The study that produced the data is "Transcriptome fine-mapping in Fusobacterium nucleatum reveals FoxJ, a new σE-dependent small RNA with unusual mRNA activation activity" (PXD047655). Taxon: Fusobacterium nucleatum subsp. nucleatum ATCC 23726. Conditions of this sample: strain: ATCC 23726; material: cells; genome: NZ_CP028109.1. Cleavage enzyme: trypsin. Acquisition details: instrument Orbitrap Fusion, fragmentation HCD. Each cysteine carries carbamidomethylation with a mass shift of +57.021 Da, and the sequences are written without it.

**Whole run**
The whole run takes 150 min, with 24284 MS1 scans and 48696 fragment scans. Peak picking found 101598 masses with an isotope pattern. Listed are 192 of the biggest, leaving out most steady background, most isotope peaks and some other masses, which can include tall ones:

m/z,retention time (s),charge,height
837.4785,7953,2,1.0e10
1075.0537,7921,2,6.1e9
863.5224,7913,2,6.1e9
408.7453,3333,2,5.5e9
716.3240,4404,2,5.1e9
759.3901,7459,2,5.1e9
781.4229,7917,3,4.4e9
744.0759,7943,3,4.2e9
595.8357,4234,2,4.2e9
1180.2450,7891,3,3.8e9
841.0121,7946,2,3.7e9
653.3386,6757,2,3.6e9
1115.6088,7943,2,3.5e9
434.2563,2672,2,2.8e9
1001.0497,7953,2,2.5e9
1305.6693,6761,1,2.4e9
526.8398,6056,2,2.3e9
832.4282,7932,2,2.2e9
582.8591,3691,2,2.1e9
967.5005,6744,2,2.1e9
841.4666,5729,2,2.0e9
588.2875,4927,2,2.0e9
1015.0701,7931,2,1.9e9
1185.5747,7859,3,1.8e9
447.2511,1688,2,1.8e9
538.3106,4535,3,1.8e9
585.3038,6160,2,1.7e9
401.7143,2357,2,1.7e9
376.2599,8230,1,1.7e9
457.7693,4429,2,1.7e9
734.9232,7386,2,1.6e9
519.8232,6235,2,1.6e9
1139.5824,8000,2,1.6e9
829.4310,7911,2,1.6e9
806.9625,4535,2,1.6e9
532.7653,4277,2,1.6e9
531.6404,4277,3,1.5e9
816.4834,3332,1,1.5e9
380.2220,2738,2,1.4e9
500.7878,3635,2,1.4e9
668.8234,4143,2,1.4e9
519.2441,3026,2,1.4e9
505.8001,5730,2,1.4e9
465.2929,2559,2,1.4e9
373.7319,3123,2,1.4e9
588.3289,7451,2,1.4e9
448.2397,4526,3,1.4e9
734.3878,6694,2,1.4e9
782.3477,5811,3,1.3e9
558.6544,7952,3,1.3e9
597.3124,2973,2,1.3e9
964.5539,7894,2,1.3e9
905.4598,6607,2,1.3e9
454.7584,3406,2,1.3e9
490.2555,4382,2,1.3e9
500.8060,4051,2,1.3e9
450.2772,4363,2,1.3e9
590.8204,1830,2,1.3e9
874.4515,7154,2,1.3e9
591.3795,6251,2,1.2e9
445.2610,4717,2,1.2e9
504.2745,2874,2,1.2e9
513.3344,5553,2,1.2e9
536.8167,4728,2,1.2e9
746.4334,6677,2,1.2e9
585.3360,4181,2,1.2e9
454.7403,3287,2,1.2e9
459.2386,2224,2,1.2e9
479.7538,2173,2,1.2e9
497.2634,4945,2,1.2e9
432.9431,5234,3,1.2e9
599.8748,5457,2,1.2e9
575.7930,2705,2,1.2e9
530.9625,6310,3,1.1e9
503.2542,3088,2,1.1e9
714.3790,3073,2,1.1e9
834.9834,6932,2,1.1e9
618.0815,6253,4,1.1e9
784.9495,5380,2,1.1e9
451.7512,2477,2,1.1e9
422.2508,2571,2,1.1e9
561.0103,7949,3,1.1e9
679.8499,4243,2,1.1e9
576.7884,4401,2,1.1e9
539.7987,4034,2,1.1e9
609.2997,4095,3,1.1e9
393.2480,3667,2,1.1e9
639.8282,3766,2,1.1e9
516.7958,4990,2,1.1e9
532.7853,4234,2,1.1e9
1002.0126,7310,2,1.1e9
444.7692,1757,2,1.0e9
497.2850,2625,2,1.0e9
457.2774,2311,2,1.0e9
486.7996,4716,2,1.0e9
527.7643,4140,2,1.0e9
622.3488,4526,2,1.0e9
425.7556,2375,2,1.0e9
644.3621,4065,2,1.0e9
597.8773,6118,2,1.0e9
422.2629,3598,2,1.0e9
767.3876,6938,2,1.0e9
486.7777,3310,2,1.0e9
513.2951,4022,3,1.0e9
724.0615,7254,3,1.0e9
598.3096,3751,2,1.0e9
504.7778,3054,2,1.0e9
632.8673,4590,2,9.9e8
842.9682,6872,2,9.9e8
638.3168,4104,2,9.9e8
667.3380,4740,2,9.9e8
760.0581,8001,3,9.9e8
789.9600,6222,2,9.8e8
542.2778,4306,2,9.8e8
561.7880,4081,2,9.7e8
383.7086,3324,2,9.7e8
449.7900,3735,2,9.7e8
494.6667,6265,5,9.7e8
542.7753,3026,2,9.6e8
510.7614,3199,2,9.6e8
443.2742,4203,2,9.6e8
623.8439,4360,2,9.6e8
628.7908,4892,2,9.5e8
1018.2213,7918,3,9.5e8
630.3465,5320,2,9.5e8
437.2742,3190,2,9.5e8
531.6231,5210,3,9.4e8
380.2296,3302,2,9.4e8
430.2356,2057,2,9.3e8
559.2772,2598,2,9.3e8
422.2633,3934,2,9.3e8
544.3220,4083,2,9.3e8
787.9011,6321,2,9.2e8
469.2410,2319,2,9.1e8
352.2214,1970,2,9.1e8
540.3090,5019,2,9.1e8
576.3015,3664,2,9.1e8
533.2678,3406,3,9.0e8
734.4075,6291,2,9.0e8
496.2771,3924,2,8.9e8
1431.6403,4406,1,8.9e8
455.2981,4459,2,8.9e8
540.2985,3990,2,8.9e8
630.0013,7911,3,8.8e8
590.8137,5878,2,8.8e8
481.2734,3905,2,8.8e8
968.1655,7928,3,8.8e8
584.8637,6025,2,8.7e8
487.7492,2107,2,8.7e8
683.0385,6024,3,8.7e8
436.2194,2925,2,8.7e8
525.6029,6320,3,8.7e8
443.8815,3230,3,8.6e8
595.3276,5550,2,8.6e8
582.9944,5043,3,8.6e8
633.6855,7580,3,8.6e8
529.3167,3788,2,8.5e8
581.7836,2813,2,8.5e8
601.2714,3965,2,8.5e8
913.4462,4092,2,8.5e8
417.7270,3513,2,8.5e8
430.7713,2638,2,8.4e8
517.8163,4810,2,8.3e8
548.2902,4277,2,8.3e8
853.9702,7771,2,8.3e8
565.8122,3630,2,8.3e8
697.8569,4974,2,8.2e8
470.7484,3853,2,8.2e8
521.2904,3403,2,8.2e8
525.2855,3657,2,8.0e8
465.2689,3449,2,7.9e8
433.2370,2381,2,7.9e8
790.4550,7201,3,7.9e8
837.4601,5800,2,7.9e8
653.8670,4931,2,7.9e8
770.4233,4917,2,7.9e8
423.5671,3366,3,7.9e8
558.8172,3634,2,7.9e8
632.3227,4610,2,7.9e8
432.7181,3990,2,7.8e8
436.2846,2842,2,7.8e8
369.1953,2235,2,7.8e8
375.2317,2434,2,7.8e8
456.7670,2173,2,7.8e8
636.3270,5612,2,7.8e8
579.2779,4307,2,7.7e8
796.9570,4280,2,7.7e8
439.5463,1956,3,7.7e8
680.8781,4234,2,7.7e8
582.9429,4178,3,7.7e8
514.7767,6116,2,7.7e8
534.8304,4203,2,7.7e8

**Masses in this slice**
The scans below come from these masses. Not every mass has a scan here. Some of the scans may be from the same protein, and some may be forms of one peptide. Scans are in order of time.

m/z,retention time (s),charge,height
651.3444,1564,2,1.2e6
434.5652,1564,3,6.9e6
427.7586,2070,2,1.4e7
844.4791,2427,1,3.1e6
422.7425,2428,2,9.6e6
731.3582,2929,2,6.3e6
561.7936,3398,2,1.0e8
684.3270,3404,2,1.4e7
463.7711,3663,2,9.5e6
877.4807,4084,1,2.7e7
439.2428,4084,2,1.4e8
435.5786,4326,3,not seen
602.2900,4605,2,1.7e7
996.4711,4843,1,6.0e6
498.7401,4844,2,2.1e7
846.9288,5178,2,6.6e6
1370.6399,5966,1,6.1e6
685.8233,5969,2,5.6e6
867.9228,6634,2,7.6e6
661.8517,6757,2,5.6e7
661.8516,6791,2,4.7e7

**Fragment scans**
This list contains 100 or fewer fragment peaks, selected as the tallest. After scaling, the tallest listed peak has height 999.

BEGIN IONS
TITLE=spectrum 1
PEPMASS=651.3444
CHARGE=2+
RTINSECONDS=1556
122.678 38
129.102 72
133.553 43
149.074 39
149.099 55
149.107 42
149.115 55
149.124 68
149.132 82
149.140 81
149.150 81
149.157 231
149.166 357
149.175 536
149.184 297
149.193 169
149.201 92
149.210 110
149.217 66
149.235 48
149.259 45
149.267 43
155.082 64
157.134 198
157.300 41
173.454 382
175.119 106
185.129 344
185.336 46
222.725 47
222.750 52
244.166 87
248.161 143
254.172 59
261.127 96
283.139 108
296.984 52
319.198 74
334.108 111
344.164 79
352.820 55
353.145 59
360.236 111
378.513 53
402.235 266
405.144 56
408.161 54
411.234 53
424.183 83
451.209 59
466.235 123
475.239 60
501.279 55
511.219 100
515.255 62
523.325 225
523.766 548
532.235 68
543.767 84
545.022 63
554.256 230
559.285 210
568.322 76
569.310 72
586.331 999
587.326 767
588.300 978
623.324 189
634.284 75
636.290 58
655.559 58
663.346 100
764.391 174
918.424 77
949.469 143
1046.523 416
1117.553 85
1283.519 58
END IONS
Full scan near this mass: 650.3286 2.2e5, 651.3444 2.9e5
Proposed peptides:
* AIAPGQTSSEGRK | 0.99
Fragment matches: 129.102 is y1-H2O, 157.134 is a2, 185.129 is b2, 283.139 is int(PGQ), 360.236 is y3, 466.235 is y9-H2O++, 475.239 is y9++, 515.255 is y10-NH3++, 523.766 is y10++, 559.285 is y11++, 663.346 is y6, 764.391 is y7, 949.469 is y9, 1046.523 is y10, 1117.553 is y11

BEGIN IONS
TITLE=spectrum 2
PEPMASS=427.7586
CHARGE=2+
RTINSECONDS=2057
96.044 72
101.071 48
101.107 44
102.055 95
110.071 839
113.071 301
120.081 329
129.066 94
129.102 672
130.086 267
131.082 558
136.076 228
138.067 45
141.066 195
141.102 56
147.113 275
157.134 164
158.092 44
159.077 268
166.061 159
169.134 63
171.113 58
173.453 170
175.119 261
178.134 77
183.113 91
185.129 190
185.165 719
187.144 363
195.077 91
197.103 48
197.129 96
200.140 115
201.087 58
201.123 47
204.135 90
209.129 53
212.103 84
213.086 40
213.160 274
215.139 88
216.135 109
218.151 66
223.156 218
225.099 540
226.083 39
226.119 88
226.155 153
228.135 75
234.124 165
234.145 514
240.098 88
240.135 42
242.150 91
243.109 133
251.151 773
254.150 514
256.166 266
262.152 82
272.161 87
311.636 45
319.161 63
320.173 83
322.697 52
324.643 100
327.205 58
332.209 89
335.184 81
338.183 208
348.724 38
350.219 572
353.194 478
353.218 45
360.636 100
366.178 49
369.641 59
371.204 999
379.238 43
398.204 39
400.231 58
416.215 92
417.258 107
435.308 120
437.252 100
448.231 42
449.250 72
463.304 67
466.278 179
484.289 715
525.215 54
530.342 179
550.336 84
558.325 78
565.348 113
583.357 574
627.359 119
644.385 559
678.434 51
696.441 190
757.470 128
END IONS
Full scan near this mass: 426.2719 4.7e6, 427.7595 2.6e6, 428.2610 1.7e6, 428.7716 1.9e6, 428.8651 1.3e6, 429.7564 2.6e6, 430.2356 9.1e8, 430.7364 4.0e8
Proposed peptides:
* GTLVLHSK | 0.99
Fragment matches: 101.107 is immonium K, 110.071 is immonium H, 129.102 is y1-H2O, 130.086 is y1-NH3, 131.082 is a2, 141.066 is b2-H2O, 147.113 is y1, 159.077 is b2, 216.135 is y2-H2O, 234.145 is y2, 254.150 is b3-H2O, 272.161 is b3, 320.173 is int(LHS-H2O), 338.183 is int(LHS), 348.724 is y6++, 350.219 is int(VLH), 353.194 is y3-H2O, 353.218 is b4-H2O, 371.204 is y3, 437.252 is int(VLHS), 463.304 is int(LVLH), 466.278 is y4-H2O, 484.289 is y4, 565.348 is y5-H2O, 583.357 is y5, 678.434 is y6-H2O, 696.441 is y6

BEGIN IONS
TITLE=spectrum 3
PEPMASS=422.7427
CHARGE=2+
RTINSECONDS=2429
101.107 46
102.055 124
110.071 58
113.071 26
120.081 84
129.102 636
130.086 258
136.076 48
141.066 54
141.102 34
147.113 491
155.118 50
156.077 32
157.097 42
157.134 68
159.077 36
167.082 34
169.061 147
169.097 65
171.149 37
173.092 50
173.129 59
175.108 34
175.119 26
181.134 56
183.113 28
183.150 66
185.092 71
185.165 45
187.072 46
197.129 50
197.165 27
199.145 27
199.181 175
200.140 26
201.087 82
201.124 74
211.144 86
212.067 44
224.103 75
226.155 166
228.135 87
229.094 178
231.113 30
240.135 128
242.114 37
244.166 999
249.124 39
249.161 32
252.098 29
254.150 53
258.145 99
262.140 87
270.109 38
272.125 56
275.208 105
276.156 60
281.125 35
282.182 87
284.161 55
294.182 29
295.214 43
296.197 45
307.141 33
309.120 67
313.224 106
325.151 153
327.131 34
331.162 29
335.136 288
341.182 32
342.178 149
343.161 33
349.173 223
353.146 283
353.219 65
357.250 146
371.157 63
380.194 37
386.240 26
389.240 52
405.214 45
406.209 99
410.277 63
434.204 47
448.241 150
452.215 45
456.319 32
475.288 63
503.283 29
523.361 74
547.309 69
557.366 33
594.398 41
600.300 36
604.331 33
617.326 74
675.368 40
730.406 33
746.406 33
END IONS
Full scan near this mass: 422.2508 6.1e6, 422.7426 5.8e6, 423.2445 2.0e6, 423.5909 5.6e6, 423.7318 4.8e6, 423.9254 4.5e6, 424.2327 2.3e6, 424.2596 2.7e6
Proposed peptides:
* EGTTVIPK | 0.95
Fragment matches: 101.107 is immonium K, 102.055 is a1, 129.102 is y1-H2O, 130.086 is y1-NH3, 147.113 is y1, 159.077 is a2, 169.061 is b2-H2O, 187.072 is b2, 226.155 is y2-H2O, 244.166 is y2, 270.109 is b3-H2O, 357.250 is y3, 371.157 is b4-H2O, 456.319 is y4, 557.366 is y5
Looks chimeric with: KLAPLAAEAEKK, charge 3, m/z 423.59; its peaks: 275.208 is y2, 313.224 is b3, 410.277 is b4, 475.288 is y4, 523.361 is b5, 594.398 is b6, 604.331 is y5, 675.368 is y6, 746.406 is y7

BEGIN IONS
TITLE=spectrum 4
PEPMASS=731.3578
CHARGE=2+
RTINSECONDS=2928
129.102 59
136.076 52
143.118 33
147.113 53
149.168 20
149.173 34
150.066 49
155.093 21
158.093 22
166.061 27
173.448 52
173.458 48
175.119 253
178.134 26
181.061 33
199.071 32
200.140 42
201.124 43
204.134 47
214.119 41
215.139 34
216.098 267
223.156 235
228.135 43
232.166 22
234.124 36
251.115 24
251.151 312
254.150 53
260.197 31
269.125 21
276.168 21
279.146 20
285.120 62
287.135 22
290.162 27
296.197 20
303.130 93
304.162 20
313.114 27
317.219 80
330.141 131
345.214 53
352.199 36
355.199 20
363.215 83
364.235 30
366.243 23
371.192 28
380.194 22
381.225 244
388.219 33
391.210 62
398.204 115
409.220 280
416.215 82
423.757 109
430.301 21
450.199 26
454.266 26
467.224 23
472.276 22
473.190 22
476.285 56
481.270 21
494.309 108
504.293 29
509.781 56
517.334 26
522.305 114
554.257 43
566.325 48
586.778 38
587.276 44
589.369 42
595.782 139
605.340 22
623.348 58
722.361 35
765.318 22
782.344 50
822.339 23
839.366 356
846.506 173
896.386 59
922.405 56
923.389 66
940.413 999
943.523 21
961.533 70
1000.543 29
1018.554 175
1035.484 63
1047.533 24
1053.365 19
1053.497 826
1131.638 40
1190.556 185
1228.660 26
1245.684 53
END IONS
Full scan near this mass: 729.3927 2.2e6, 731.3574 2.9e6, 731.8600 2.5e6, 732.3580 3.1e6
Proposed peptides:
* GTLHLTGNNSYER | 0.99
Fragment matches: 136.076 is immonium Y, 158.093 is y1-NH3, 175.119 is y1, 215.139 is int(TL), 223.156 is int(LH-CO), 251.151 is int(LH), 254.150 is b3-H2O, 287.135 is y2-NH3, 304.162 is y2, 352.199 is int(TLH), 364.235 is int(LHL), 381.225 is a4, 391.210 is b4-H2O, 409.220 is b4, 450.199 is y3-NH3, 467.224 is y3, 494.309 is a5, 504.293 is b5-H2O, 522.305 is b5, 554.257 is y4, 586.778 is y10-H2O++, 587.276 is y10-H2O++ iso1, 595.782 is y10++, 605.340 is b6-H2O, 623.348 is b6, 765.318 is y6-NH3, 782.344 is y6, 822.339 is y7-NH3, 839.366 is y7, 922.405 is y8-H2O, 923.389 is y8-NH3, 940.413 is y8, 1035.484 is y9-H2O, 1053.497 is y9, 1190.556 is y10

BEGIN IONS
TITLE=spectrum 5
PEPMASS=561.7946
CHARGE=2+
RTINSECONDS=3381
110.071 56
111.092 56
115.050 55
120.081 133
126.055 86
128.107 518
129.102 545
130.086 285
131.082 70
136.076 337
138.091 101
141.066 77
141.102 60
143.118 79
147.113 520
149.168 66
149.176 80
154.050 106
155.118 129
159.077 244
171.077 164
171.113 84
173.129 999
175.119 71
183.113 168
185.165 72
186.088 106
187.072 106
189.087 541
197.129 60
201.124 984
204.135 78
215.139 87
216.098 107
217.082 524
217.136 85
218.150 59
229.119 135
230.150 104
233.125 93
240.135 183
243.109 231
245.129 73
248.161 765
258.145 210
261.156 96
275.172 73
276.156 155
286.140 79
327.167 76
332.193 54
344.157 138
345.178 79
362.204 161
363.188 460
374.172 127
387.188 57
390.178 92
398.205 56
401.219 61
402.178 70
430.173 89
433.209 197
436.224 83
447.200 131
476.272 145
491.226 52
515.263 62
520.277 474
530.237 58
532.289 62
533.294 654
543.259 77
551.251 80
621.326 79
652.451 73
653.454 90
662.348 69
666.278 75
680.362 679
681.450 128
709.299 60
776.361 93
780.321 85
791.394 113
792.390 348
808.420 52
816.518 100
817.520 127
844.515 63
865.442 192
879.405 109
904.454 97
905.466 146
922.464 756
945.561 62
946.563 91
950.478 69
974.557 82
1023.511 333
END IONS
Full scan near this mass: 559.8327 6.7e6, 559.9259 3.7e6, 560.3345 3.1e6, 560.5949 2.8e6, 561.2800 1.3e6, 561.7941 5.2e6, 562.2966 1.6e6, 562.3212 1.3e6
Proposed peptides:
* VTGGQFGIDTK | 0.50
* VTGGQFGLDTK | 0.50
Mass alone cannot separate the I and L versions.
Fragment matches under the best match: 115.050 is int(GG), 120.081 is immonium F, 129.102 is y1-H2O, 130.086 is y1-NH3, 131.082 is int(TG-CO), 141.066 is int(TG-H2O), 143.118 is int(GI-CO), 147.113 is y1, 159.077 is int(TG), 171.113 is int(GI), 173.129 is a2, 183.113 is b2-H2O, 186.088 is int(GQ), 189.087 is int(DT-CO), 201.124 is b2, 216.098 is int(TGG), 217.082 is int(DT), 229.119 is int(ID), 230.150 is a3, 240.135 is b3-H2O, 243.109 is int(GGQ), 248.161 is y2, 258.145 is b3, 286.140 is int(GID), 344.157 is int(TGGQ), 345.178 is y3-H2O, 363.188 is y3, 387.188 is int(GIDT), 390.178 is int(GGQF), 433.209 is int(FGID), 476.272 is y4, 533.294 is y5, 662.348 is y6-H2O, 680.362 is y6, 791.394 is y7-NH3, 808.420 is y7, 865.442 is y8, 904.454 is y9-H2O, 922.464 is y9, 1023.511 is y10

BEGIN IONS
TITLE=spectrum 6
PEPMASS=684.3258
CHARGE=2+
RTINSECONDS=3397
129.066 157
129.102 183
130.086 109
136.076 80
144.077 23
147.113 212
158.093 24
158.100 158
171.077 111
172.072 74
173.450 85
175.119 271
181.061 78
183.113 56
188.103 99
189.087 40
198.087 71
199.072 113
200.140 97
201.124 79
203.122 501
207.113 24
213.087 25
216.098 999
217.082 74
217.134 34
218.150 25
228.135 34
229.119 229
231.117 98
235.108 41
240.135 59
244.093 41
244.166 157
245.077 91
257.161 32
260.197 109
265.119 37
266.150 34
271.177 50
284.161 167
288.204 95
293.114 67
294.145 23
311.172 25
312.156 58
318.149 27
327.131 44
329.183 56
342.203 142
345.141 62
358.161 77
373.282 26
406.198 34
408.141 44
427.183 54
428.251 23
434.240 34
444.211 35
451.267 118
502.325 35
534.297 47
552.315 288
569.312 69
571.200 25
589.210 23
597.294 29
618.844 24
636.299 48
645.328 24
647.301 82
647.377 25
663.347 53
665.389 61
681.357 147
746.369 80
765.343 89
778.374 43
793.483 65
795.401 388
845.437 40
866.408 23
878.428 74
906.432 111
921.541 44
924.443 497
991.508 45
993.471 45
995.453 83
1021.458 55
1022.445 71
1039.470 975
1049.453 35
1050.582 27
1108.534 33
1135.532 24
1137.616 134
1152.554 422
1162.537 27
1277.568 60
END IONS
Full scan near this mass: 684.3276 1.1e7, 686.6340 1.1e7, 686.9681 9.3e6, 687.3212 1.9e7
Proposed peptides:
* TNIDENETYIR | 0.99
Fragment matches: 136.076 is immonium Y, 158.093 is y1-NH3, 175.119 is y1, 188.103 is a2, 198.087 is b2-H2O, 199.072 is b2-NH3, 200.140 is int(NI-CO), 216.098 is b2, 217.082 is int(DE-CO), 228.135 is int(NI), 244.093 is int(EN), 245.077 is int(DE), 265.119 is int(TY), 271.177 is y2-NH3, 288.204 is y2, 311.172 is b3-H2O, 312.156 is b3-NH3, 327.131 is int(NET-H2O), 329.183 is b3, 345.141 is int(NET), 427.183 is b4-NH3, 434.240 is y3-NH3, 444.211 is b4, 451.267 is y3, 552.315 is y4, 663.347 is y5-H2O, 681.357 is y5, 778.374 is y6-NH3, 795.401 is y6, 906.432 is y7-H2O, 924.443 is y7, 1021.458 is y8-H2O, 1022.445 is y8-NH3, 1039.470 is y8, 1135.532 is y9-NH3, 1152.554 is y9
Looks chimeric with: LDEYVVGQDEAK, charge 2, m/z 683.33; its peaks: 147.113 is y1, 218.150 is y2, 229.119 is b2, 358.161 is b3, 647.301 is y6, 746.369 is y7, 845.437 is y8

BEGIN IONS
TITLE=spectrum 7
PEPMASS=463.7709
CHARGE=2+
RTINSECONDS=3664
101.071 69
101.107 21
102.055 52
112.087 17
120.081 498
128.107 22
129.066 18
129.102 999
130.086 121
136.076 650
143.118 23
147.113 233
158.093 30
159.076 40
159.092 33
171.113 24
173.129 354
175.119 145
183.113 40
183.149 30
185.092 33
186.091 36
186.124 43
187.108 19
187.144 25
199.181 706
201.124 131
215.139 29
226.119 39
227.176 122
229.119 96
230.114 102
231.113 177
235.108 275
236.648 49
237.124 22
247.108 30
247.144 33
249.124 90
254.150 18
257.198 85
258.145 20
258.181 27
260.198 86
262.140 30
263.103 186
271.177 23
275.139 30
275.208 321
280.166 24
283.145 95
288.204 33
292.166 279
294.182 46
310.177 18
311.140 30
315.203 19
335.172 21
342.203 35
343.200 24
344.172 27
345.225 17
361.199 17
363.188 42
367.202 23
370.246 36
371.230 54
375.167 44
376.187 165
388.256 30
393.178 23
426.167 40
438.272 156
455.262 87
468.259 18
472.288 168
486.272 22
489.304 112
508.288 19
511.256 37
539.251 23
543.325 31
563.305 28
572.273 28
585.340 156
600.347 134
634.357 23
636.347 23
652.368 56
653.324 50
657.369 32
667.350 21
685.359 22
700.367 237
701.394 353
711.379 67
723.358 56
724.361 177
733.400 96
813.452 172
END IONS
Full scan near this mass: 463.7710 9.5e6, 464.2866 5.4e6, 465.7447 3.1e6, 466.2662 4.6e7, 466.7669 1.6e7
Proposed peptides:
* ILDFYKK | 0.98
Fragment matches: 101.107 is immonium K, 120.081 is immonium F, 129.102 is y1-H2O, 130.086 is y1-NH3, 136.076 is immonium Y, 147.113 is y1, 199.181 is a2, 227.176 is b2, 257.198 is y2-H2O, 258.181 is y2-NH3, 275.208 is y2, 342.203 is b3, 376.187 is int(LDF), 426.167 is int(DFY), 438.272 is y3, 455.262 is precursor-NH3++, 539.251 is int(LDFY), 585.340 is y4, 700.367 is y5, 813.452 is y6

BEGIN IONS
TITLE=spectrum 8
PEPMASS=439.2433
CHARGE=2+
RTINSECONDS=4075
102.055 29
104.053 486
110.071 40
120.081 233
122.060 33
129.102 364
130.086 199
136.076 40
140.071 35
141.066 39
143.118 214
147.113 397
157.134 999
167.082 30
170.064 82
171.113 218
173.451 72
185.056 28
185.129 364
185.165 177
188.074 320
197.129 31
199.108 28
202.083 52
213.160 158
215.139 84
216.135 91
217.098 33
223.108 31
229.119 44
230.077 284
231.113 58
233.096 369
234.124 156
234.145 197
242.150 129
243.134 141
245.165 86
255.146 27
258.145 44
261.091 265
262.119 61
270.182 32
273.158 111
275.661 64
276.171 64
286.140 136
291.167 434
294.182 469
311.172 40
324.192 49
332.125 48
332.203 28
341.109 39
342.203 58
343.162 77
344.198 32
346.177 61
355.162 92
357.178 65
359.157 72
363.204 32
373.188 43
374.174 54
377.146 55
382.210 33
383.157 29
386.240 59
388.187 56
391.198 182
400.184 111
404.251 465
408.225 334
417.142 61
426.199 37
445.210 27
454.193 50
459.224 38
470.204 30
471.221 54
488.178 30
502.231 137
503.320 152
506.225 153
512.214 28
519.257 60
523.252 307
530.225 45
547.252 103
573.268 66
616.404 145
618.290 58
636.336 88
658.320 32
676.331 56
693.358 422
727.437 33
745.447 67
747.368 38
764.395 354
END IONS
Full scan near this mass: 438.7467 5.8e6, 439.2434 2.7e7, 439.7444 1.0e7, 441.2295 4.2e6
Proposed peptides:
* LAGLDNFK | 0.99
Fragment matches: 120.081 is immonium F, 129.102 is y1-H2O, 130.086 is y1-NH3, 147.113 is y1, 157.134 is a2, 185.129 is b2, 242.150 is b3, 276.171 is y2-H2O, 286.140 is int(GLD), 294.182 is y2, 343.162 is int(LDN), 357.178 is int(AGLD), 377.146 is int(DNF), 391.198 is y3-NH3, 400.184 is int(GLDN), 408.225 is y3, 506.225 is y4-NH3, 523.252 is y4, 636.336 is y5, 676.331 is y6-NH3, 693.358 is y6, 747.368 is y7-NH3, 764.395 is y7

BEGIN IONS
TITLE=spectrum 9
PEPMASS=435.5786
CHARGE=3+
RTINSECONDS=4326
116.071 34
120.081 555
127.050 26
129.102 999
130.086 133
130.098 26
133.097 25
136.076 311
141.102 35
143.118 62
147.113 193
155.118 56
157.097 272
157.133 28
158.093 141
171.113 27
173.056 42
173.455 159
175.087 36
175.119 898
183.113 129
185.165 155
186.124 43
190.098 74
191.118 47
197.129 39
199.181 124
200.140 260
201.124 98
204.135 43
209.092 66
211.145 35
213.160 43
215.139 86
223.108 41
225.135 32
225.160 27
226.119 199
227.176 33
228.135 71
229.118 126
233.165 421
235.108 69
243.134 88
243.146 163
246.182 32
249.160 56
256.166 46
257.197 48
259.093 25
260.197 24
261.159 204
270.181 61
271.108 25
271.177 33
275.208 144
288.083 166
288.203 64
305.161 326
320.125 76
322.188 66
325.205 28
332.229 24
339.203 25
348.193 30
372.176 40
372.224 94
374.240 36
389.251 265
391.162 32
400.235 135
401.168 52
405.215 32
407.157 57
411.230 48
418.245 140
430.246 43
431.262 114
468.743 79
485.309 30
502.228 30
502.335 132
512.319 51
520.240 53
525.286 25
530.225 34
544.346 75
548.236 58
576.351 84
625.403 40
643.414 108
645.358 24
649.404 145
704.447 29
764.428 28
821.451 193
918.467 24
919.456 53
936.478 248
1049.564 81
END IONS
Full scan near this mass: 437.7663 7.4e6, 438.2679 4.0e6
Proposed peptides:
* VGVLDGDFINKK | 0.99
Fragment matches: 120.081 is immonium F, 129.102 is a2, 130.086 is y1-NH3, 147.113 is y1, 157.097 is b2, 256.166 is b3, 257.197 is y2-H2O, 270.181 is int(GVL), 275.208 is y2, 288.083 is int(DGD), 320.125 is int(GDF), 325.205 is y5++, 372.224 is y3-NH3, 389.251 is y3, 401.168 is int(LDGD), 411.230 is y7++, 468.743 is y8++, 485.309 is y4-NH3, 502.335 is y4, 525.286 is y9++, 649.404 is y5, 764.428 is y6, 821.451 is y7, 918.467 is y8-H2O, 919.456 is y8-NH3, 936.478 is y8, 1049.564 is y9

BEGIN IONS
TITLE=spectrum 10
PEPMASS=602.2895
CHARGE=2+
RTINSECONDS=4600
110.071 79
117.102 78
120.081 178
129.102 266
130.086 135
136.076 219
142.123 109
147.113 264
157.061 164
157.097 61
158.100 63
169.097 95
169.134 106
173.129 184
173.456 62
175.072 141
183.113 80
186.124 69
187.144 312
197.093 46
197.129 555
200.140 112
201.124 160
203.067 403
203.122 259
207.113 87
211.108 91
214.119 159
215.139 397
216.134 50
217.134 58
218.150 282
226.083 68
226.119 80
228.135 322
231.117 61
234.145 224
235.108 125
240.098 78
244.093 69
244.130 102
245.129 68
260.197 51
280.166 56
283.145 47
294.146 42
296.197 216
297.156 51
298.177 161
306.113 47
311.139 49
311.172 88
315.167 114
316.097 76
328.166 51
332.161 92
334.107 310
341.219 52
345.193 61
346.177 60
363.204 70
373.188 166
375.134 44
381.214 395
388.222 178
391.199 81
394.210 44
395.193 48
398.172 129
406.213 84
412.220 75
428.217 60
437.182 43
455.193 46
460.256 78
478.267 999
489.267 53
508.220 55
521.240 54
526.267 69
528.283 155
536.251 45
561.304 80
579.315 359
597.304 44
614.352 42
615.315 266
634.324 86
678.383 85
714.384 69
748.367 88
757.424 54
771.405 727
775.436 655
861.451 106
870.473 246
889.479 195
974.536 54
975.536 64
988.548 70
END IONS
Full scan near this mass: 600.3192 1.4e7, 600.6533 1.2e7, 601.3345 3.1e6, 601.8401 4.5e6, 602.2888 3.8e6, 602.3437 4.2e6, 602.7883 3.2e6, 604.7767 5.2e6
Proposed peptides:
* SDMVGVSFYAK | 0.99
Fragment matches: 120.081 is immonium F, 129.102 is y1-H2O, 130.086 is y1-NH3, 136.076 is immonium Y, 147.113 is y1, 175.072 is a2, 200.140 is y2-H2O, 201.124 is y2-NH3, 203.067 is b2, 218.150 is y2, 226.119 is int(GVS-H2O), 244.130 is int(GVS), 306.113 is a3, 316.097 is b3-H2O, 334.107 is b3, 363.204 is y3-H2O, 381.214 is y3, 391.199 is int(GVSF), 398.172 is int(SFY), 528.283 is y4, 597.304 is y5-H2O, 615.315 is y5, 714.384 is y6, 771.405 is y7, 870.473 is y8

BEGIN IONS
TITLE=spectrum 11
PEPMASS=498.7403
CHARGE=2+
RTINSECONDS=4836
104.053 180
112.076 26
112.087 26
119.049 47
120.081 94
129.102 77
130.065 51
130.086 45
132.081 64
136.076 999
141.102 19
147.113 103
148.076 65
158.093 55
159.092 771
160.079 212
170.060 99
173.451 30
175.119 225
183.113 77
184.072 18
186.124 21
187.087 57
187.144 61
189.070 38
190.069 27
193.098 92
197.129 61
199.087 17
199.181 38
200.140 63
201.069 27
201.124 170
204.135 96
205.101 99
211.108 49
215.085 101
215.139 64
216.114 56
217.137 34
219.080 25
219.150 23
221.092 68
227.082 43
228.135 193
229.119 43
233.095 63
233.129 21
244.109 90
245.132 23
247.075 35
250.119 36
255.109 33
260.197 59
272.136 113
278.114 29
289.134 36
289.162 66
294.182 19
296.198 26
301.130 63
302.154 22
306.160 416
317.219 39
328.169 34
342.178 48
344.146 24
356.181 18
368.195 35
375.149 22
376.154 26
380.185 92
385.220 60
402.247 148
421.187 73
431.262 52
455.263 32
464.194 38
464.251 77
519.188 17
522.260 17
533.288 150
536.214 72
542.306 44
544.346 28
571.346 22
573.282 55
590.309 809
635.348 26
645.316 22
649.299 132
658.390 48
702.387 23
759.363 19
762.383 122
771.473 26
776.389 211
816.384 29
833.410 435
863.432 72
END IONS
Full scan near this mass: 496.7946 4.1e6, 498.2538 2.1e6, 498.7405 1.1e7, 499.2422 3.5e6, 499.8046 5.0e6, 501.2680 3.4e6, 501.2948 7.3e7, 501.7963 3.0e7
Proposed peptides:
* YGWGMLNR | 0.99
Fragment matches: 104.053 is immonium M, 112.087 is immonium R-NH3, 136.076 is immonium Y, 158.093 is y1-NH3, 159.092 is immonium W, 175.119 is y1, 189.070 is int(GM), 193.098 is a2, 200.140 is int(LN-CO), 216.114 is int(GW-CO), 217.137 is int(ML-CO), 221.092 is b2, 228.135 is int(LN), 244.109 is int(GW), 245.132 is int(ML), 272.136 is y2-NH3, 289.162 is y2, 301.130 is int(GWG), 302.154 is int(GML), 375.149 is int(WGM), 380.185 is y6-NH3++, 385.220 is y3-NH3, 402.247 is y3, 464.194 is b4, 533.288 is y4, 573.282 is y5-NH3, 590.309 is y5, 759.363 is y6-NH3, 776.389 is y6, 816.384 is y7-NH3, 833.410 is y7

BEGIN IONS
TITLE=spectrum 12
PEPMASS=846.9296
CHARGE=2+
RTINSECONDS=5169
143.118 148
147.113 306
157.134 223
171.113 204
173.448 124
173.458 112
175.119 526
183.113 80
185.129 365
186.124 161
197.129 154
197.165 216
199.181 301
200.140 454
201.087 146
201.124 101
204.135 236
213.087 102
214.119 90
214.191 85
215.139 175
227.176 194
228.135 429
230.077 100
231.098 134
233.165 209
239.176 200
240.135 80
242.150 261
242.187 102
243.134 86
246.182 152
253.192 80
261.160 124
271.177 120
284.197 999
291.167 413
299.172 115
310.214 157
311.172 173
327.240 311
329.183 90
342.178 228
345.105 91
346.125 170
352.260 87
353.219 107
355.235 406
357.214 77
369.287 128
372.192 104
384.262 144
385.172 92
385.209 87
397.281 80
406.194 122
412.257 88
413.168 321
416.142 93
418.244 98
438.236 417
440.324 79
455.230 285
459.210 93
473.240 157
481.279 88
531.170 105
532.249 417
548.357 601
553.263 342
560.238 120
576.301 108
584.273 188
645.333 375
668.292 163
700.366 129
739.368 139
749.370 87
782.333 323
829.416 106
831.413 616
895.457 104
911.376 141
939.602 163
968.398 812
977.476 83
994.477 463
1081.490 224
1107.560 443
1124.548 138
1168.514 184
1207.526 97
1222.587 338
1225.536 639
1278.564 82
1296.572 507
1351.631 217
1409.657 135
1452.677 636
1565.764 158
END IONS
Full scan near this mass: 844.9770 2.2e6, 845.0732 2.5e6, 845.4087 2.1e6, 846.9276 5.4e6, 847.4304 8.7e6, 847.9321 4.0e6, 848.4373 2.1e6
Proposed peptides:
* LGIIAGSIGENDDFSGK | 0.99
Fragment matches: 143.118 is a2, 147.113 is y1, 171.113 is b2, 186.124 is y2-H2O, 204.135 is y2, 242.150 is int(IAG), 284.197 is b3, 291.167 is y3, 329.183 is int(IAGS), 345.105 is int(NDD), 355.235 is int(GIIA), 369.287 is a4, 397.281 is b4, 416.142 is int(GEND), 438.236 is y4, 553.263 is y5, 668.292 is y6, 782.333 is y7, 911.376 is y8, 968.398 is y9, 1081.490 is y10, 1168.514 is y11, 1207.526 is y12-H2O, 1225.536 is y12, 1278.564 is y13-H2O, 1296.572 is y13, 1409.657 is y14
Looks chimeric with: KITEDLYWIGANDR, charge 2, m/z 847.43; its peaks: 175.119 is y1, 242.187 is b2, 532.249 is y5, 645.333 is y6, 831.413 is y7, 994.477 is y8, 1107.560 is y9, 1222.587 is y10, 1351.631 is y11, 1452.677 is y12, 1565.764 is y13

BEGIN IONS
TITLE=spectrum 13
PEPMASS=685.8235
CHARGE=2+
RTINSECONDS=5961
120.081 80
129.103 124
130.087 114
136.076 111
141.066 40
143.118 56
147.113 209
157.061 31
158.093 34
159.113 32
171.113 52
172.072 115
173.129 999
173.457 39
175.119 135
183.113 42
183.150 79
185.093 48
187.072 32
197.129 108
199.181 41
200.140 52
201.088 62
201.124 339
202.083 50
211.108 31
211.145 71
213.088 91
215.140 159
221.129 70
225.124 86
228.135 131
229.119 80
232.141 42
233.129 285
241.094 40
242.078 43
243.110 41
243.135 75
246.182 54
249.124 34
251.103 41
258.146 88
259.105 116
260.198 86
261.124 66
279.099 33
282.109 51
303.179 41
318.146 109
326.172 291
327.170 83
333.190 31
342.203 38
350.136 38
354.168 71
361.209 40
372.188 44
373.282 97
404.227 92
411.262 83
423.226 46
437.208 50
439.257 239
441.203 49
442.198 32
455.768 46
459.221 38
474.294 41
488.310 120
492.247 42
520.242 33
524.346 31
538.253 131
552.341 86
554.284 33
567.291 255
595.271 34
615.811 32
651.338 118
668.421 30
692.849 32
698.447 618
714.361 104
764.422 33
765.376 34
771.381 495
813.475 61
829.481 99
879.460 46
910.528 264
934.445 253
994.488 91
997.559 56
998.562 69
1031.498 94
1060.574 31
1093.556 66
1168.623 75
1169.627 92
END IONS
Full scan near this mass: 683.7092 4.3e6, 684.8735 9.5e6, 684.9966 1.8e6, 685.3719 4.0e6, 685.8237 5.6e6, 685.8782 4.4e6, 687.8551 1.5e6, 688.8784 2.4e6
Proposed peptides:
* (-17.03)-QDLPYGFYTAGR | 0.98
Fragment matches: 120.081 is immonium F, 136.076 is immonium Y, 158.093 is y1-NH3, 175.119 is y1, 232.141 is y2, 303.179 is y3, 404.227 is y4, 437.208 is b4, 567.291 is y5, 714.361 is y6, 771.381 is y7, 934.445 is y8, 1031.498 is y9
Looks chimeric with: SLGNSPDPLDLIK, charge 2, m/z 684.87; its peaks: 147.113 is y1, 201.124 is b2, 258.146 is b3, 260.198 is y2, 372.188 is b4, 373.282 is y3, 459.221 is b5, 488.310 is y4, 698.447 is y6, 813.475 is y7, 910.528 is y8, 997.559 is y9, 1168.623 is y11

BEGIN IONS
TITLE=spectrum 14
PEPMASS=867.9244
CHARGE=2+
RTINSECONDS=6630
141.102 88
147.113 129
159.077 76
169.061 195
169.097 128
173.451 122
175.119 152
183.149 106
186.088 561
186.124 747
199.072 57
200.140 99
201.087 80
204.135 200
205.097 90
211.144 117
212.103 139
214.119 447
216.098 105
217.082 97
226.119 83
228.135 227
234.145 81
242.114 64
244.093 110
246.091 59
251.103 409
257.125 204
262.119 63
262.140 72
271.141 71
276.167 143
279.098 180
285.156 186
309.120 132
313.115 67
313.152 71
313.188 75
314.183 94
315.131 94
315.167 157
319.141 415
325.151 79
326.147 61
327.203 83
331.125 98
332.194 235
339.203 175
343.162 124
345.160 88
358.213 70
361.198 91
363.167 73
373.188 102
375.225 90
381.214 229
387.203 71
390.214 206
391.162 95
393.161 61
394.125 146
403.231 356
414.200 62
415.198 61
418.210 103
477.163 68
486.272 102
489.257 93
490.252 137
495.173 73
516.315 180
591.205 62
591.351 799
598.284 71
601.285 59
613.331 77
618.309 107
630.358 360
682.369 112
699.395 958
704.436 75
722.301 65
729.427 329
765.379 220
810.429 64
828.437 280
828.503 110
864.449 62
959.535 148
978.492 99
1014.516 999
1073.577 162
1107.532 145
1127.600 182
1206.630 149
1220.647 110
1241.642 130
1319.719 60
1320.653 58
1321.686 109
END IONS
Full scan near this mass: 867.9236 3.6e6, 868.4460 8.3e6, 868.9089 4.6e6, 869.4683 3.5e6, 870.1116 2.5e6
Proposed peptides:
* NVAENVENVFQDLDK at M+1 | 0.99
Fragment matches: 147.113 is y1, 186.124 is a2, 214.119 is b2, 262.140 is y2, 285.156 is b3, 375.225 is y3, 414.200 is b4, 490.252 is y4, 601.285 is y5-NH3, 618.309 is y5, 765.379 is y6, 864.449 is y7, 978.492 is y8, 1107.532 is y9, 1320.653 is y11

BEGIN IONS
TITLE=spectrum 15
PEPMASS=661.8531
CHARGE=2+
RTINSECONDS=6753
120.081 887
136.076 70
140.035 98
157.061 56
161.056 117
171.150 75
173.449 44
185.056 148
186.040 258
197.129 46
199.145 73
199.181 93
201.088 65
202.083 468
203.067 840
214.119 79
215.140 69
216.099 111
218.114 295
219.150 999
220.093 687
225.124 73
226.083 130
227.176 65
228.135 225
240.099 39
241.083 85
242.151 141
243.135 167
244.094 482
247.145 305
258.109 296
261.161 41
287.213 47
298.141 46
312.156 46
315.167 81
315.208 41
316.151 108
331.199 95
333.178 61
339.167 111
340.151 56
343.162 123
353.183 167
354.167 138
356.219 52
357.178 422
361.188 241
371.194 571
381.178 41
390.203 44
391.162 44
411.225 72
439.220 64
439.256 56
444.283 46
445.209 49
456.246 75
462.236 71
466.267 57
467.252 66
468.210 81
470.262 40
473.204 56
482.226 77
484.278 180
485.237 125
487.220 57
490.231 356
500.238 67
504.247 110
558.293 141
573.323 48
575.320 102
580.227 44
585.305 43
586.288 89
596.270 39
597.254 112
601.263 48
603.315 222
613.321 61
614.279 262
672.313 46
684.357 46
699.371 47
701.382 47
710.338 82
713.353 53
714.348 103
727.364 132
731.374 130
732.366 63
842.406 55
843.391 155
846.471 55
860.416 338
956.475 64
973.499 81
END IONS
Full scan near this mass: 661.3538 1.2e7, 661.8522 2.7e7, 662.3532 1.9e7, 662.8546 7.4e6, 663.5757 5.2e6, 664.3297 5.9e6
Proposed peptides:
* LAGLDNFKNSNK at M+2 | 0.25
Fragment matches: 120.081 is immonium F, 242.151 is b3, 261.161 is y2, 445.209 is y4-NH3, 462.236 is y4, 470.262 is b5, 713.353 is b7-H2O, 714.348 is b7-NH3, 731.374 is b7, 956.475 is b9-NH3, 973.499 is b9

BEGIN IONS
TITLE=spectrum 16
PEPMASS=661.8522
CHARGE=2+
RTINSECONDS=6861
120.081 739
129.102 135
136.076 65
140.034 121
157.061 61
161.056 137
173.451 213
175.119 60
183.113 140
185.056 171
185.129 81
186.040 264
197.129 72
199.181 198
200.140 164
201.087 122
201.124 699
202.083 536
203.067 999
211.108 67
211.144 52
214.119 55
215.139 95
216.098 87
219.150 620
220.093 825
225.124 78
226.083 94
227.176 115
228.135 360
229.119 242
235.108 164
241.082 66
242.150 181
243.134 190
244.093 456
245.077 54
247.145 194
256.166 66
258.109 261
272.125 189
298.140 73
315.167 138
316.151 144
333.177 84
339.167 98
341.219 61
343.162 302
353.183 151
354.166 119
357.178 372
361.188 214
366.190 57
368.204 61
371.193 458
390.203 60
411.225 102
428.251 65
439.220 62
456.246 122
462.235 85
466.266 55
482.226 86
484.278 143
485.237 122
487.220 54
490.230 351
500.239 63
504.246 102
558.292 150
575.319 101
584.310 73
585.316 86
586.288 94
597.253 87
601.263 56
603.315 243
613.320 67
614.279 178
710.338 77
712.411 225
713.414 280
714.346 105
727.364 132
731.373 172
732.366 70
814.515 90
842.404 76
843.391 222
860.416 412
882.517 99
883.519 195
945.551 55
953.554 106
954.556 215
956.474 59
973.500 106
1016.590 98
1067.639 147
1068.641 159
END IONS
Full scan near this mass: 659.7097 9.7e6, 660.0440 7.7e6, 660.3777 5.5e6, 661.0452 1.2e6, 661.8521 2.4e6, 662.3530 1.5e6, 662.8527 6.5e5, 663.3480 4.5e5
Proposed peptides:
* LAGLDNFKNSNK at M+2 | 0.35
Fragment matches: 120.081 is immonium F, 129.102 is y1-H2O, 185.129 is b2, 242.150 is b3, 462.235 is y4, 584.310 is b6, 585.316 is b6 iso1, 714.346 is b7-NH3, 731.373 is b7, 956.474 is b9-NH3, 973.500 is b9

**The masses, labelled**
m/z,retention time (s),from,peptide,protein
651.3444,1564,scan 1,AIAPGQTSSEGRK,Serine protease (Q8R6D6)
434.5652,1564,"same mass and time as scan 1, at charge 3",AIAPGQTSSEGRK,Serine protease (Q8R6D6)
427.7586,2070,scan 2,GTLVLHSK,Serine protease (Q8R6D6)
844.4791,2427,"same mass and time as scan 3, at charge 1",EGTTVIPK,Serine protease (Q8R6D6)
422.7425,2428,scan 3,EGTTVIPK,Serine protease (Q8R6D6)
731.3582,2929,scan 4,GTLHLTGNNSYER,Serine protease (Q8R6D6)
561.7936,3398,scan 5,VTGGQFGIDTK (I or L uncertain),Serine protease (Q8R6D6)
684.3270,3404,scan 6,TNIDENETYIR,Serine protease (Q8R6D6)
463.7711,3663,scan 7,ILDFYKK,Serine protease (Q8R6D6)
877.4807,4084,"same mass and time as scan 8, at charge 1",LAGLDNFK,Serine protease (Q8R6D6)
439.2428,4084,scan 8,LAGLDNFK,Serine protease (Q8R6D6)
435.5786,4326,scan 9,VGVLDGDFINKK,Serine protease (Q8R6D6)
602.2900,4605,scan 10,SDMVGVSFYAK,Serine protease (Q8R6D6)
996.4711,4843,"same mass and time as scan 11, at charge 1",YGWGMLNR,Serine protease (Q8R6D6)
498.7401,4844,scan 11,YGWGMLNR,Serine protease (Q8R6D6)
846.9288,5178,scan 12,LGIIAGSIGENDDFSGK,Serine protease (Q8R6D6)
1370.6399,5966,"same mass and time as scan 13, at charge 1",(-17.03)-QDLPYGFYTAGR,Serine protease (Q8R6D6)
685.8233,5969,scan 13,(-17.03)-QDLPYGFYTAGR,Serine protease (Q8R6D6)
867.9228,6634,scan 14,NVAENVENVFQDLDK at M+1,Serine protease (Q8R6D6)
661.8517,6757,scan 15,LAGLDNFKNSNK at M+2 (only a guess),"Serine protease (Q8R6D6), if the peptide is right"
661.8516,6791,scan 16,LAGLDNFKNSNK at M+2 (only a guess),"Serine protease (Q8R6D6), if the peptide is right"

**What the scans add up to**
- Scans 1, 2, 3, 4, 5, 6, 7, 8, 9, 10, 11, 12, 13 and 14: 14 peptides of Serine protease (FN1950, Q8R6D6). These scans cover residues 35-46, 84-108, 152-171, 306-316, 326-333, 388-400, 425-432, 577-591, 651-658, 689-699 and 728-750 of its 930 residues. Scans 15 and 16 may belong here too.